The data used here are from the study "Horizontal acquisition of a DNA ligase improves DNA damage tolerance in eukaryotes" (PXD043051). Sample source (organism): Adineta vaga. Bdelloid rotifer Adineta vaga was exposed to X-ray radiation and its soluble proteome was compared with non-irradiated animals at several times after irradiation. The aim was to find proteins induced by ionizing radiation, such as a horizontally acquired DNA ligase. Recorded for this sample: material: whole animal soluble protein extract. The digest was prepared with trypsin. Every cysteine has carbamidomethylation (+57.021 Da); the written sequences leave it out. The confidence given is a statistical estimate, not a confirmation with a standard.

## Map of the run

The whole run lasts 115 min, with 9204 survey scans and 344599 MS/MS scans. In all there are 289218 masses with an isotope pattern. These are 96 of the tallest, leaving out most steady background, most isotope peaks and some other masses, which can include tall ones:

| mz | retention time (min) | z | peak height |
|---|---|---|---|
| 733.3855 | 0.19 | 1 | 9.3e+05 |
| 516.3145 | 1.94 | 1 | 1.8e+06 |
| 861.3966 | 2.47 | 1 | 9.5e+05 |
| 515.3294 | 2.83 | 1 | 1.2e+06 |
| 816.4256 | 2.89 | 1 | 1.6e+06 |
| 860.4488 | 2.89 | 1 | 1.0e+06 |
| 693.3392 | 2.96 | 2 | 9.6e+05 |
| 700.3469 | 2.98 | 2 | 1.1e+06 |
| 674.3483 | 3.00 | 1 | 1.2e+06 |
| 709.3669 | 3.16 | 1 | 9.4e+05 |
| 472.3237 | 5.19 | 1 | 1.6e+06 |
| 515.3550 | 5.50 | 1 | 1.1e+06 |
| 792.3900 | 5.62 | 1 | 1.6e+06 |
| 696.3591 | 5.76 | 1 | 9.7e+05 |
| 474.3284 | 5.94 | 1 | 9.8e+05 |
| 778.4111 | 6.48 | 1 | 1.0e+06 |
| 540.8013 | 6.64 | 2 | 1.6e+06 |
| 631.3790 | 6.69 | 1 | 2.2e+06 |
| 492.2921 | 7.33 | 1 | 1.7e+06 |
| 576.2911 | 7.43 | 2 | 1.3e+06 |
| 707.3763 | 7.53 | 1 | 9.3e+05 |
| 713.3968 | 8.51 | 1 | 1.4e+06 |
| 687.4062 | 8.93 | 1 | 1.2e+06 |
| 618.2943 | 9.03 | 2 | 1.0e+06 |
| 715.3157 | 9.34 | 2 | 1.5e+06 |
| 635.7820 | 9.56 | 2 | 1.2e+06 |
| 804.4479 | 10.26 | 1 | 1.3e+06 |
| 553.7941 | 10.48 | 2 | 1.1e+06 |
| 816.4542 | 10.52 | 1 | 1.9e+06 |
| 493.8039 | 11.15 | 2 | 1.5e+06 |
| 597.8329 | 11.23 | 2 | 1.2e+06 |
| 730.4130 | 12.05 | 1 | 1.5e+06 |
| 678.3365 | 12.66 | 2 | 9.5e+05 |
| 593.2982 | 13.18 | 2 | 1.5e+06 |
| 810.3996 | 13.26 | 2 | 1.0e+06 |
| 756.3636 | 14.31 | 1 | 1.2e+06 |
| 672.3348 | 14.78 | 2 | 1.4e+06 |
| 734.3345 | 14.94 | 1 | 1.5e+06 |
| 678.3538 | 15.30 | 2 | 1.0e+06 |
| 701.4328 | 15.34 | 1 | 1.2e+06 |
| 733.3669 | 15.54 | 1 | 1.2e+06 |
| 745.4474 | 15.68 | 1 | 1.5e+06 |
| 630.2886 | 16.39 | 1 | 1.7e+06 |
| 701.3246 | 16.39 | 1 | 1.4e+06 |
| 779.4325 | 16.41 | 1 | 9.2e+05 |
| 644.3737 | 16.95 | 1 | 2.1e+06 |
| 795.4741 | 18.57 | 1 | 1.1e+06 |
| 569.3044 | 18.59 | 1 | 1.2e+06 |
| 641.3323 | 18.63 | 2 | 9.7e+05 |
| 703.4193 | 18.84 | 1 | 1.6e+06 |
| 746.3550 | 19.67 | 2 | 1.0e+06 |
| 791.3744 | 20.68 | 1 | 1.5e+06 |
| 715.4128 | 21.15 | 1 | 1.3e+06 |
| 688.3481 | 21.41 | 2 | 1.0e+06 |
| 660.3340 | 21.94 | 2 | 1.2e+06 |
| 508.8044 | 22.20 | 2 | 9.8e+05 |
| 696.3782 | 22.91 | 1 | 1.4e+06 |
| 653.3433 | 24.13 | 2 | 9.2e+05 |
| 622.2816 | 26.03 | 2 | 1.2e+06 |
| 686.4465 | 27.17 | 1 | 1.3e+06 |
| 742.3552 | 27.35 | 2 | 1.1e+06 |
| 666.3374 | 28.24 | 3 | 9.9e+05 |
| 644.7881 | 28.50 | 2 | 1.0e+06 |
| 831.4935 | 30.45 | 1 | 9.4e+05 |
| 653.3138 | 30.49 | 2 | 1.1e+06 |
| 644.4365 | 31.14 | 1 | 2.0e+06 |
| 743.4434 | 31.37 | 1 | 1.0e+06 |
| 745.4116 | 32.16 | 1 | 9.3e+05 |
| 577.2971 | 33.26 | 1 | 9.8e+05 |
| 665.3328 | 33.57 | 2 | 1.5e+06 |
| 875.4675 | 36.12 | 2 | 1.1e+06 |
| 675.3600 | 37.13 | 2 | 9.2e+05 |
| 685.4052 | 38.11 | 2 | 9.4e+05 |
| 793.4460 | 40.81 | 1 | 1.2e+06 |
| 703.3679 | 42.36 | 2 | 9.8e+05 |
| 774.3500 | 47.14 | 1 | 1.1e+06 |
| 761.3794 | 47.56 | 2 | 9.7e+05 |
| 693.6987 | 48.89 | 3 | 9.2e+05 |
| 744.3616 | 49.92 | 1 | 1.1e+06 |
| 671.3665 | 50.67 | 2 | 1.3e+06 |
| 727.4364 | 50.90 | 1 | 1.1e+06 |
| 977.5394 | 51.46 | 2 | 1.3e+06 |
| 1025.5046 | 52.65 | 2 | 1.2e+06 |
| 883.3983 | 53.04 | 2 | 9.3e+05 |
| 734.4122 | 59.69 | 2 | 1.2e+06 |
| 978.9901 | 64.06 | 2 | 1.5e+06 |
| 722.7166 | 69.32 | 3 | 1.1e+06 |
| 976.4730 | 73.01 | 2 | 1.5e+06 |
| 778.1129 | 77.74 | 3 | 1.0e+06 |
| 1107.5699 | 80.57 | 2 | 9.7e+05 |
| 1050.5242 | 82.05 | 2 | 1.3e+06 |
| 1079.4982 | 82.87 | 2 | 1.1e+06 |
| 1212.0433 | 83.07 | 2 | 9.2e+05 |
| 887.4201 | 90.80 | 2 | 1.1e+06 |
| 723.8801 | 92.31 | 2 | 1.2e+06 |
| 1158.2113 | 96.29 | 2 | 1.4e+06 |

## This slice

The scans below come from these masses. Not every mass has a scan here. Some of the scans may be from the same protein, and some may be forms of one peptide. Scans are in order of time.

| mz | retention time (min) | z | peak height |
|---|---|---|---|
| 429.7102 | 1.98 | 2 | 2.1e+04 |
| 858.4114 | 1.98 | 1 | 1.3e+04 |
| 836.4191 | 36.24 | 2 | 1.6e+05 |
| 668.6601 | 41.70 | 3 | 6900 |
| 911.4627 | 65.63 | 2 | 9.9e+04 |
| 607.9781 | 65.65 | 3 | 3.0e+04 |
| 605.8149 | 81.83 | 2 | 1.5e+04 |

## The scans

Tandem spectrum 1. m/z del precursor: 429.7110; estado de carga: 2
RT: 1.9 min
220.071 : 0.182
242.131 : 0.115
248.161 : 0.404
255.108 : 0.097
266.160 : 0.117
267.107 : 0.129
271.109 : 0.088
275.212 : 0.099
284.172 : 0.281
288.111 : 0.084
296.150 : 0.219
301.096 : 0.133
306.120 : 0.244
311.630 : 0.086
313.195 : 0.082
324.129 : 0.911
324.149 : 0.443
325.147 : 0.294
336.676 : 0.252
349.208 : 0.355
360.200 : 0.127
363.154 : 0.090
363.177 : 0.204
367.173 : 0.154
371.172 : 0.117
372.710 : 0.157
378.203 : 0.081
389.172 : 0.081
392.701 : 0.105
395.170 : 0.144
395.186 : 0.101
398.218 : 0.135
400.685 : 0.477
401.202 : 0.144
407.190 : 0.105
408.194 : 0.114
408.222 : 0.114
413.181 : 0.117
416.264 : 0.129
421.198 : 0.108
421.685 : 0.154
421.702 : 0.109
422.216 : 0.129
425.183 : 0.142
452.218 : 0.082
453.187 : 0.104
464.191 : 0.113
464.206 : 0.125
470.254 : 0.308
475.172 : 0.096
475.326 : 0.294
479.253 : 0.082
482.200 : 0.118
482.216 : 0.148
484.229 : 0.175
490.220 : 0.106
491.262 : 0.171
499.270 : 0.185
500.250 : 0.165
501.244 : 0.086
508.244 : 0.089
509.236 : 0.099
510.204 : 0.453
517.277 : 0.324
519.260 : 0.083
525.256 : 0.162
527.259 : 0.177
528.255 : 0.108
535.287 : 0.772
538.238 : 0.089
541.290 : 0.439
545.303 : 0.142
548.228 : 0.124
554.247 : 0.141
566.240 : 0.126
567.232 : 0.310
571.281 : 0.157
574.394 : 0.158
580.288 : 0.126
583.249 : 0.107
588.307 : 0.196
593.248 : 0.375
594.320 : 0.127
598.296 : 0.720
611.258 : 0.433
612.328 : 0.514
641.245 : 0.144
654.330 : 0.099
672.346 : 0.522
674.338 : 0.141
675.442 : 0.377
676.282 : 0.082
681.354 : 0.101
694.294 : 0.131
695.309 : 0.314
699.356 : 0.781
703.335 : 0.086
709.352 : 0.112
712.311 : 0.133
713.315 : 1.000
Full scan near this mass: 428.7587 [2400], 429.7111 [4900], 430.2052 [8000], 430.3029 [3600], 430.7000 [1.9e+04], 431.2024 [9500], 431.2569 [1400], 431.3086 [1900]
Peptide matches:
#1 GEHWTTK 98%
From: Eukaryotic translation initiation factor 3 subunit G (BJG266_LOCUS25123, A0A819Q9G1, Adineta steineri)
Assignments: 324.129 (b3); 535.287 (y4); 672.346 (y5); 510.204 (b4); 611.258 (b5); 248.161 (y2); 593.248 (b5-H2O); 349.208 (y3); 517.277 (y4-H2O); 336.676 (y5++); 306.120 (b3-H2O); 482.216 (a4); 401.202 (y6++); 712.311 (b6); 694.294 (b6-H2O); 421.702 (prec-NH3++ iso1); 421.198 (prec-NH3++); 453.187 (EHW internal); 654.330 (y5-H2O)

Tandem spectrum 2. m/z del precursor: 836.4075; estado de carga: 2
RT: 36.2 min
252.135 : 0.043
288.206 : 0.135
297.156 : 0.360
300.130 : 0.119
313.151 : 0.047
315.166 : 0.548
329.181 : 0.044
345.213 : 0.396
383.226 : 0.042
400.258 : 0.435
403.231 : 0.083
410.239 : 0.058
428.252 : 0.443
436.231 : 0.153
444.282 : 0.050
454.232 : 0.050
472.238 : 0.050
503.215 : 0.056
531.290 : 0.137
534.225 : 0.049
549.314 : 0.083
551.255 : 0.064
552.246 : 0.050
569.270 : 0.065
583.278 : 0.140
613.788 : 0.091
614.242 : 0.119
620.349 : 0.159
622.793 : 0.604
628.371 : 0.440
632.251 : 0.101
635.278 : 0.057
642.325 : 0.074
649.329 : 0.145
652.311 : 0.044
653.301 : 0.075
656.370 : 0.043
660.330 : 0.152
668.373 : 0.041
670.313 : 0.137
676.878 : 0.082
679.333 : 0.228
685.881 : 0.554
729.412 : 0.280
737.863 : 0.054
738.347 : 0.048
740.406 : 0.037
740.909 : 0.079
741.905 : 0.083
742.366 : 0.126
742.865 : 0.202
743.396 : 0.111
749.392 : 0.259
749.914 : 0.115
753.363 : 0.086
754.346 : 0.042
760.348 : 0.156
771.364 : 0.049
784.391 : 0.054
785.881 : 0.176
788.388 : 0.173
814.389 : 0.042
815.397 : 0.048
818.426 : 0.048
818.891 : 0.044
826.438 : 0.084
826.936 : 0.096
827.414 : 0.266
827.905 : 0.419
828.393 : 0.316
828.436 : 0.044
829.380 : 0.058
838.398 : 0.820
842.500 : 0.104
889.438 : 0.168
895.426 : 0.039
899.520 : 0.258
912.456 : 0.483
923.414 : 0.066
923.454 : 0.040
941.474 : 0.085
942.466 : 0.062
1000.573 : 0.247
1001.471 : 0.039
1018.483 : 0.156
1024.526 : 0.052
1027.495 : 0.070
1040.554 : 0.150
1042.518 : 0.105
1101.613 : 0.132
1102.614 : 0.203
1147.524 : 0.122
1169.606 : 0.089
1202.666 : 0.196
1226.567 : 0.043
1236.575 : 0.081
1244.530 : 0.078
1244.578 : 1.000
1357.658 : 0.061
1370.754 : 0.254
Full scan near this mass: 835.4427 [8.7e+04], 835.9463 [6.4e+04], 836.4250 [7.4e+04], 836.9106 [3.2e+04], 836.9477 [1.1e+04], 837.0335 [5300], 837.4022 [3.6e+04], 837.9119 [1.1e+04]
Peptide matches:
#1 VTNLPEETQEQDLR 99%
From: Eukaryotic translation initiation factor 3 subunit G (BJG266_LOCUS25123, A0A819Q9G1, Adineta steineri)
Assignments: 1244.578 (y10); 622.793 (y10++); 315.166 (b3); 428.252 (b4); 400.258 (a4); 827.905 (prec-NH3++); 297.156 (b3-H2O); 827.414 (prec-H2O++); 679.333 (y11++); 788.388 (y6); 889.438 (y7); 1018.483 (y8); 660.330 (y5); 531.290 (y4); 288.206 (y2); 1147.524 (y9); 613.788 (y10-H2O++); 403.231 (y3); 642.325 (y5-H2O); 1357.658 (y11); 410.239 (b4-H2O); 454.232 (NLPE internal); 771.364 (y6-NH3); 329.181 (TNL internal); 1226.567 (y10-H2O)

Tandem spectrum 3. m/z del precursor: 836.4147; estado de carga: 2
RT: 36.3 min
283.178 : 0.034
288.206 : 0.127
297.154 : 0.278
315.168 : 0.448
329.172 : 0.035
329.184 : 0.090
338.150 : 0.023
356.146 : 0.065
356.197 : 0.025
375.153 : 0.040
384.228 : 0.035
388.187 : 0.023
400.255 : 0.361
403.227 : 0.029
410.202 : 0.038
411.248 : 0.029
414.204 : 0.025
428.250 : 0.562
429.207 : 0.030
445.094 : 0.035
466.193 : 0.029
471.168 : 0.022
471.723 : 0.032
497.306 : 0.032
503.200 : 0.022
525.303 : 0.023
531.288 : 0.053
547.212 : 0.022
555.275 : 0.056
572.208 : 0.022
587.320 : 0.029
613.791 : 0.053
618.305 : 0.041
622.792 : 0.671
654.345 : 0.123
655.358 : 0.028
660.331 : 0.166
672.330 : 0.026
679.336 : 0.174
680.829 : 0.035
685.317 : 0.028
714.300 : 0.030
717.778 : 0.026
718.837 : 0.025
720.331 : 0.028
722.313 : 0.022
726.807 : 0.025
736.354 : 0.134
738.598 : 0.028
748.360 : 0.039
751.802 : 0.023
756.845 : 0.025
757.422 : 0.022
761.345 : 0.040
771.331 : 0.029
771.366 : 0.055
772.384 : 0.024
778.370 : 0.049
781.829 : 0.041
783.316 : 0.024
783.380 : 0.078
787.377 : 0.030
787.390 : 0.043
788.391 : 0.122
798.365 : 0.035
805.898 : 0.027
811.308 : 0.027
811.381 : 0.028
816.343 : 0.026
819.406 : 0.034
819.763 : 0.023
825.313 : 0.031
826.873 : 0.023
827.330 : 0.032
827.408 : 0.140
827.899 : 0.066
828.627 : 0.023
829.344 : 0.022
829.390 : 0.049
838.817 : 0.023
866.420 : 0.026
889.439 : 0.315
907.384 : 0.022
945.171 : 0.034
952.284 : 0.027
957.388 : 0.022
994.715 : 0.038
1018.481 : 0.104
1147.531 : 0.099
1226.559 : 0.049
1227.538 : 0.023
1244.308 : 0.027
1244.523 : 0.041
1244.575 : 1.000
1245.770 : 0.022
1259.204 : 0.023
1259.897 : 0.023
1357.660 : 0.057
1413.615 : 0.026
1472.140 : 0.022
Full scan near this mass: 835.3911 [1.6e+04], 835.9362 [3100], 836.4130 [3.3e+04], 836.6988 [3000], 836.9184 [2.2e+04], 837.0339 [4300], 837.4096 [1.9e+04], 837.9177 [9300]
The same precursor as scan 2 and at about the same time. Shared peaks include that scan's y6, y7, y8, y9, y10, y10++, y11 and y11++.
Peptide matches:
#1 VTNLPEETQEQDLR 99%
From: Eukaryotic translation initiation factor 3 subunit G (BJG266_LOCUS25123, A0A819Q9G1, Adineta steineri)
Assignments: 1244.575 (y10); 622.792 (y10++); 428.250 (b4); 315.168 (b3); 400.255 (a4); 889.439 (y7); 297.154 (b3-H2O); 679.336 (y11++); 660.331 (y5); 827.408 (prec-H2O++); 736.354 (y12++); 288.206 (y2); 654.345 (b6); 788.391 (y6); 1018.481 (y8); 1147.531 (y9); 329.184 (TNL internal); 827.899 (prec-NH3++); 356.146 (PEE internal); 1357.660 (y11); 771.366 (y6-NH3); 531.288 (y4); 613.791 (y10-H2O++); 778.370 (y13-NH3++); 1226.559 (y10-H2O); 497.306 (a5); 403.227 (y3); 866.420 (b8-H2O); 1227.538 (y10-NH3); 525.303 (b5)

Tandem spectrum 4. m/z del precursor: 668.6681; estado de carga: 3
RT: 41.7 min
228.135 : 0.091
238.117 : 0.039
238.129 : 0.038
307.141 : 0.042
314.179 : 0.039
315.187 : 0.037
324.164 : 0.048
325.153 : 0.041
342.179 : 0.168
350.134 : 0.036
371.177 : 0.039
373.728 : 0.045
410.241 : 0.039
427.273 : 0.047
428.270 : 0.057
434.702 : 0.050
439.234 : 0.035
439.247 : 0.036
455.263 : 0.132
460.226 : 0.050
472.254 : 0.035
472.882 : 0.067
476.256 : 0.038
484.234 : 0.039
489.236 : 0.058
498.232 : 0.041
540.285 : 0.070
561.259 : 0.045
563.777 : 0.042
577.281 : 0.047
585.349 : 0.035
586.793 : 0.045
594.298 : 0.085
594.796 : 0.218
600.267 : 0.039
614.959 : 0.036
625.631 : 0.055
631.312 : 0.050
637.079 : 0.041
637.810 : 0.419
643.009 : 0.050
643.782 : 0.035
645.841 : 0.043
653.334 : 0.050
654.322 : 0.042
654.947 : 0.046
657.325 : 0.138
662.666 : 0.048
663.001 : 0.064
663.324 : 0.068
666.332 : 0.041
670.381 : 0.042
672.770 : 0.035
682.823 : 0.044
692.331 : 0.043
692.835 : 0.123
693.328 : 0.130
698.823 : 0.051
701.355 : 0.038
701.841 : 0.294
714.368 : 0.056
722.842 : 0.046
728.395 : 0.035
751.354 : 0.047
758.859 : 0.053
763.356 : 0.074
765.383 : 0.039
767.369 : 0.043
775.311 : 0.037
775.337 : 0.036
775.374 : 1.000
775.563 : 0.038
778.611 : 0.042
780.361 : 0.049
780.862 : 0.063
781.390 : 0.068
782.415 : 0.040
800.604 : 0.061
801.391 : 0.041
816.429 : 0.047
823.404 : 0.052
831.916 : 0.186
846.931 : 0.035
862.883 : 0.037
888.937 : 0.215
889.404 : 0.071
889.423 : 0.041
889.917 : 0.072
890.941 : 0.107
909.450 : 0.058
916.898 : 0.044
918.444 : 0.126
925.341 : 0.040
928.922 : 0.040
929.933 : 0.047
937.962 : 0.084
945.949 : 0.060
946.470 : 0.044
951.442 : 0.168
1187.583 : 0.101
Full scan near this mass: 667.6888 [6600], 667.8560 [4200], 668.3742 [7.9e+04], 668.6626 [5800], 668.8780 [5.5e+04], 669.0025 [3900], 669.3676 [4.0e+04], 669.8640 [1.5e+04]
Peptide matches:
#1 LNNIFQSPTAHQSVYER 99%
From: RAD50-interacting protein 1 (EDS130_LOCUS7323, A0A813W120, Adineta ricciae)
Assignments: 775.374 (y13++); 637.810 (y11++); 701.841 (y12++); 888.937 (y15++); 831.916 (y14++); 342.179 (b3); 455.263 (b4); 693.328 (y12-NH3++); 918.444 (y7); 692.835 (y12-H2O++); 1187.583 (y10); 228.135 (b2); 594.298 (y10++); 781.390 (y6); 663.001 (prec-NH3+++); 945.949 (y16++); 823.404 (y14-NH3++); 653.334 (y5); 662.666 (prec-H2O+++); 324.164 (b3-H2O); 325.153 (b3-NH3); 314.179 (a3)

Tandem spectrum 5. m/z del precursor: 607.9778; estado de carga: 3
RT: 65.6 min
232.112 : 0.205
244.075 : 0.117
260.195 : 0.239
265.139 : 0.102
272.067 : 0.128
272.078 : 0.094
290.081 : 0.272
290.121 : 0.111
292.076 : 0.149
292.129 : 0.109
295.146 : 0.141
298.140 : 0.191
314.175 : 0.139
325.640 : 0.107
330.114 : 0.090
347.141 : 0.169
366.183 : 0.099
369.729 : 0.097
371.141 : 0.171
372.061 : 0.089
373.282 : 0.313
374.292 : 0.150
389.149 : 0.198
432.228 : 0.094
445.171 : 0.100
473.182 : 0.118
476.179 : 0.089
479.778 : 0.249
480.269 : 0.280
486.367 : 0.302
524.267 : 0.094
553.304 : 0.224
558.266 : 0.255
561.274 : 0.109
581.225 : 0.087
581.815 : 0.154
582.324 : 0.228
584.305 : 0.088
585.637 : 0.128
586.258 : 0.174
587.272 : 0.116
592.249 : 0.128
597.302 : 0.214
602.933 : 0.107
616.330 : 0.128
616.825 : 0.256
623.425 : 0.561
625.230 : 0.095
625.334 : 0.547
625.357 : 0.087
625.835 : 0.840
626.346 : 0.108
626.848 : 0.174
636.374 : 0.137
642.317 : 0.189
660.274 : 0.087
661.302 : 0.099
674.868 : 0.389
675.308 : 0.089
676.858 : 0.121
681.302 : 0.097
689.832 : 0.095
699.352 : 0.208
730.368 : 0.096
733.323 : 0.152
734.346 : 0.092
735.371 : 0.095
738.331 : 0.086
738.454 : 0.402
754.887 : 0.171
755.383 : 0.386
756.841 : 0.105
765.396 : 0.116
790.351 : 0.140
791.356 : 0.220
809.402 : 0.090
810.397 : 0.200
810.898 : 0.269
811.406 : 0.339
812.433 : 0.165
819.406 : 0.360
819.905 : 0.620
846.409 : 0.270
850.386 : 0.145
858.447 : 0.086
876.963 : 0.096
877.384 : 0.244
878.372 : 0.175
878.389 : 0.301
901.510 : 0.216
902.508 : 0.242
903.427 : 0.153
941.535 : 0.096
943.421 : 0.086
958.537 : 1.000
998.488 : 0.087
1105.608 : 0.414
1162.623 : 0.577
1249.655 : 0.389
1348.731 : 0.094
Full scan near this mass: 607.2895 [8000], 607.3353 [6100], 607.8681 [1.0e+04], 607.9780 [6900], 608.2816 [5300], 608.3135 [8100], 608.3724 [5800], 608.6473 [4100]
Peptide matches:
#1 AIECVSGFGYDHLILK 99%
From: Eukaryotic translation initiation factor 3 subunit G (BJG266_LOCUS25123, A0A819Q9G1, Adineta steineri)
Assignments: 958.537 (y8); 625.835 (y11++ iso1); 819.905 (y14++ iso1); 1162.623 (y10); 623.425 (y5); 625.334 (y11++); 1105.608 (y9); 738.454 (y6); 674.868 (y12++); 1249.655 (y11); 819.406 (y14++); 811.406 (y14-NH3++ iso1); 373.282 (y3); 486.367 (y4); 810.898 (y14-NH3++); 616.825 (y11-NH3++); 479.778 (y8++); 902.508 (y7 iso1); 260.195 (y2); 553.304 (y9++); 901.510 (y7); 810.397 (y14-H2O++); 389.149 (ECV internal); 371.141 (ECV-H2O internal); 754.887 (y13++); 347.141 (CVS internal); 581.815 (y10++); 314.175 (b3); 616.330 (y11-H2O++); 473.182 (GYDH internal); 292.129 (SGF internal); 369.729 (y6++); 1348.731 (y12); 476.179 (ECVS internal); 584.305 (y15+++)

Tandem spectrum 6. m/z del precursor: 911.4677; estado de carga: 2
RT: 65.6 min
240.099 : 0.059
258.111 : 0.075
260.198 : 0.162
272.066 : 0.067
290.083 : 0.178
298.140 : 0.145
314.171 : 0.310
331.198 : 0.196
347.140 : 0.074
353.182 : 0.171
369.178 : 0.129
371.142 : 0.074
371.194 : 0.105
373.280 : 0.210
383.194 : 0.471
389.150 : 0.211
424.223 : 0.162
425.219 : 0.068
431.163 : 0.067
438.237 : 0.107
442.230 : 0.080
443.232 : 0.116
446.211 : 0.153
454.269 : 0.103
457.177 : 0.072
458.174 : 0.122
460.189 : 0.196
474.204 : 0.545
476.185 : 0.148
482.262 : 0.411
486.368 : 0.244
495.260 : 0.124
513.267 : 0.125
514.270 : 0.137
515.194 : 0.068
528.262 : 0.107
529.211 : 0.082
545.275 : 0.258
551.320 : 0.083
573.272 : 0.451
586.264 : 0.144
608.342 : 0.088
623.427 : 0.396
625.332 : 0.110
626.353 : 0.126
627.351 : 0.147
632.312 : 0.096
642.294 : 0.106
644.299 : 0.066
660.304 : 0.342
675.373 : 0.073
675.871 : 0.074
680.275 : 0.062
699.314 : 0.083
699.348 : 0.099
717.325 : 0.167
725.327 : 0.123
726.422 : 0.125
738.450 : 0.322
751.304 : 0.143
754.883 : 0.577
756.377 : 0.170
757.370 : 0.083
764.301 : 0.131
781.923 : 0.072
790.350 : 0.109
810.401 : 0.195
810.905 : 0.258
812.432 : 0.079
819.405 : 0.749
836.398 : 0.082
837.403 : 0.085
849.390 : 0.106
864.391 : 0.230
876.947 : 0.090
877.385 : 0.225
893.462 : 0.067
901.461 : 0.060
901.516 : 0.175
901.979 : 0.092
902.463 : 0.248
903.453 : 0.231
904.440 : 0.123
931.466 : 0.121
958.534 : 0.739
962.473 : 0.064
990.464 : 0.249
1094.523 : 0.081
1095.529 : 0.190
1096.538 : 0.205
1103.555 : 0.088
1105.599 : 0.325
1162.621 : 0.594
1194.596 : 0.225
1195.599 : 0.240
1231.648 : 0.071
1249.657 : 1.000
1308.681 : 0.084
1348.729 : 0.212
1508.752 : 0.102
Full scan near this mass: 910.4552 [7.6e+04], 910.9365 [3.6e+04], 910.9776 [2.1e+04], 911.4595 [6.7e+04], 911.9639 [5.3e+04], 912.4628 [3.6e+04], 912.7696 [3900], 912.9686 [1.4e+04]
The same neutral mass as scan 5, in a different charge state and at about the same time. Recurring here: scan 5's y8, y9, y10, y11, y11++, y12, y13++ and y14++.
Peptide matches:
#1 AIECVSGFGYDHLILK 99%
From: Eukaryotic translation initiation factor 3 subunit G (BJG266_LOCUS25123, A0A819Q9G1, Adineta steineri)
Assignments: 1249.657 (y11); 819.405 (y14++); 958.534 (y8); 1162.621 (y10); 754.883 (y13++); 474.204 (b4); 573.272 (b5); 623.427 (y5); 660.304 (b6); 1105.599 (y9); 738.450 (y6); 314.171 (b3); 810.905 (y14-H2O++ iso1); 545.275 (a5); 902.463 (prec-H2O++); 486.368 (y4); 864.391 (b8); 1348.729 (y12); 389.150 (ECV internal); 373.280 (y3); 810.401 (y14-H2O++); 290.083 (EC internal); 901.516 (y7); 717.325 (b7); 260.198 (y2); 476.185 (ECVS internal); 725.327 (b13++); 625.332 (y11++); 642.294 (b6-H2O); 1508.752 (y13); 632.312 (a6); 837.403 (a8 iso1); 699.314 (b7-H2O); 836.398 (a8); 347.140 (CVS internal); 371.142 (ECV-H2O internal); 1231.648 (y11-H2O)

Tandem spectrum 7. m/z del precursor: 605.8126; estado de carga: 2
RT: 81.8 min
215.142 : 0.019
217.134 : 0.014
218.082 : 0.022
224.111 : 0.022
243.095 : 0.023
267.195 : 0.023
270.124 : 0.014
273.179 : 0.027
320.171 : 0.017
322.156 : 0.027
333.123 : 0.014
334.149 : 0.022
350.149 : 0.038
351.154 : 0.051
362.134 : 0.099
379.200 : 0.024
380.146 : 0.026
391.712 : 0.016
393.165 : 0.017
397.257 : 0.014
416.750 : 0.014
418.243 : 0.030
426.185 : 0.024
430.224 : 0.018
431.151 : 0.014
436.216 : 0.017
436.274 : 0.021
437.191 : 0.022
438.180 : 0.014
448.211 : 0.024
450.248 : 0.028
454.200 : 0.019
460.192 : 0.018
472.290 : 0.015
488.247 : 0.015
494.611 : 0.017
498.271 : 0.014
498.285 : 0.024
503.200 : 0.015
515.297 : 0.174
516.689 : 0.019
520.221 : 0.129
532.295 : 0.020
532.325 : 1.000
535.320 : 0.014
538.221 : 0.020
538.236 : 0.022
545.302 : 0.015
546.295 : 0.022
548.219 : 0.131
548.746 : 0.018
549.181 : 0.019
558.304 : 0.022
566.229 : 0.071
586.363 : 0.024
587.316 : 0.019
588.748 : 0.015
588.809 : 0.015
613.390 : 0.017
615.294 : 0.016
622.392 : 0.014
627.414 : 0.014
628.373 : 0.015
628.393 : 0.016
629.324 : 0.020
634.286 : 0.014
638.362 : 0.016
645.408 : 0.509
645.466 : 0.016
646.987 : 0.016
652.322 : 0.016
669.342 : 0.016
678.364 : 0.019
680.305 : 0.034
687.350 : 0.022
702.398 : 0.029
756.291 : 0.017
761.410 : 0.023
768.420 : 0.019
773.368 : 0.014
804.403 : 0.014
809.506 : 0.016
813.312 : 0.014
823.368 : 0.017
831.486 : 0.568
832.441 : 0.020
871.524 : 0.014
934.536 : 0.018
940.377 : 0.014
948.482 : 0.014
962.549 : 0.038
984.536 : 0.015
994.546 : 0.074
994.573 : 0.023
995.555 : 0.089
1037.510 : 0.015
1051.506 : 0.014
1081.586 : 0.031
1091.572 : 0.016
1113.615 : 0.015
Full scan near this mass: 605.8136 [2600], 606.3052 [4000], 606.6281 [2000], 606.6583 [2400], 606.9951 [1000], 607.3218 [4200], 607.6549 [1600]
Peptide matches:
#1 ESYWLPFIR 90%
From: Uncharacterized protein (OKA104_LOCUS6682, A0A818NAK7, Adineta steineri)
Assignments: 532.325 (y4); 831.486 (y6); 645.408 (y5); 515.297 (y4-NH3); 548.219 (b4-H2O); 362.134 (b3-H2O); 995.555 (y7 iso1); 994.546 (y7); 566.229 (b4); 350.149 (YW internal); 1081.586 (y8); 418.243 (y3-NH3); 322.156 (YW-CO internal); 380.146 (b3); 532.295 (y8-H2O++); 628.373 (y5-NH3)

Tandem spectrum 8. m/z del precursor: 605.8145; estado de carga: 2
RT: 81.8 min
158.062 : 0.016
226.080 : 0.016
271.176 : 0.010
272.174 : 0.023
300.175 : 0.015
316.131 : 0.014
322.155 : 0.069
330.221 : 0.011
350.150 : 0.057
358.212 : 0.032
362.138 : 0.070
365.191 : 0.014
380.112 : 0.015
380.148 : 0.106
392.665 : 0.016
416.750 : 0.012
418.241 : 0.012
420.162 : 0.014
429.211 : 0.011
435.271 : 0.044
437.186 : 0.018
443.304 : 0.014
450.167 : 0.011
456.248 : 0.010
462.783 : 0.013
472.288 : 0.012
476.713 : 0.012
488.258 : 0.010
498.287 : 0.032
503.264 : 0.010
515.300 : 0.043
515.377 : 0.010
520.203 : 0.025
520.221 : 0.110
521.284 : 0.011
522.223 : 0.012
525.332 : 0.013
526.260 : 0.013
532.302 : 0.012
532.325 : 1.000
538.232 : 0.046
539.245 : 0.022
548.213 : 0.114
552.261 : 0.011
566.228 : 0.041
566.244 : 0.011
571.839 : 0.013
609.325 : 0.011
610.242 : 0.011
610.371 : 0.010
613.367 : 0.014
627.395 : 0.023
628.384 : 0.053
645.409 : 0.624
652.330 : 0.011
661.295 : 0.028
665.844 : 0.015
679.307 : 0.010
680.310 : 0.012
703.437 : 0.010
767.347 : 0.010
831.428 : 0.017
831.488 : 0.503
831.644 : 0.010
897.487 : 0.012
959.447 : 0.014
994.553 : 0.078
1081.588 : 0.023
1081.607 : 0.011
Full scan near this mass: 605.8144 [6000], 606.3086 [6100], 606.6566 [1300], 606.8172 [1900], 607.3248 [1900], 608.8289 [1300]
The same precursor as scan 7 and at about the same time. Shared peaks include that scan's b3, b4, y4, y5, y6, y7 and y8.
Peptide matches:
#1 ESYWLPFIR 99%
From: Uncharacterized protein (OKA104_LOCUS6682, A0A818NAK7, Adineta steineri)
Assignments: 532.325 (y4); 645.409 (y5); 831.488 (y6); 548.213 (b4-H2O); 380.148 (b3); 994.553 (y7); 362.138 (b3-H2O); 322.155 (YW-CO internal); 350.150 (YW internal); 628.384 (y5-NH3); 538.232 (a4); 435.271 (y3); 515.300 (y4-NH3); 566.228 (b4); 358.212 (LPF internal); 661.295 (b5-H2O); 1081.588 (y8); 437.186 (SYW internal); 418.241 (y3-NH3); 271.176 (y2-NH3); 679.307 (b5)

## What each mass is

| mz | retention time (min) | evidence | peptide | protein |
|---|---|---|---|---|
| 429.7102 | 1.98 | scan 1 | GEHWTTK | Eukaryotic translation initiation factor 3 subunit G (A0A819Q9G1) |
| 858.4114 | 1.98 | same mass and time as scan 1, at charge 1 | GEHWTTK | Eukaryotic translation initiation factor 3 subunit G (A0A819Q9G1) |
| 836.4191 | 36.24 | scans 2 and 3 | VTNLPEETQEQDLR | Eukaryotic translation initiation factor 3 subunit G (A0A819Q9G1) |
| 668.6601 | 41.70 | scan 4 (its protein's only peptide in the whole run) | LNNIFQSPTAHQSVYER | RAD50-interacting protein 1 (A0A813W120) (rests on one peptide) |
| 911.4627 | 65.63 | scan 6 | AIECVSGFGYDHLILK | Eukaryotic translation initiation factor 3 subunit G (A0A819Q9G1) |
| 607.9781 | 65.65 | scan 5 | AIECVSGFGYDHLILK | Eukaryotic translation initiation factor 3 subunit G (A0A819Q9G1) |
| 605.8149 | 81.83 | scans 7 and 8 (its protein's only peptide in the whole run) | ESYWLPFIR | Uncharacterized protein (A0A818NAK7) (rests on one peptide) |

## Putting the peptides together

- Scans 1, 2, 3, 5 and 6: 3 peptides of Eukaryotic translation initiation factor 3 subunit G (BJG266_LOCUS25123, A0A819Q9G1, Adineta steineri). These scans cover residues 124-130, 226-239 and 279-294 of its 299 residues.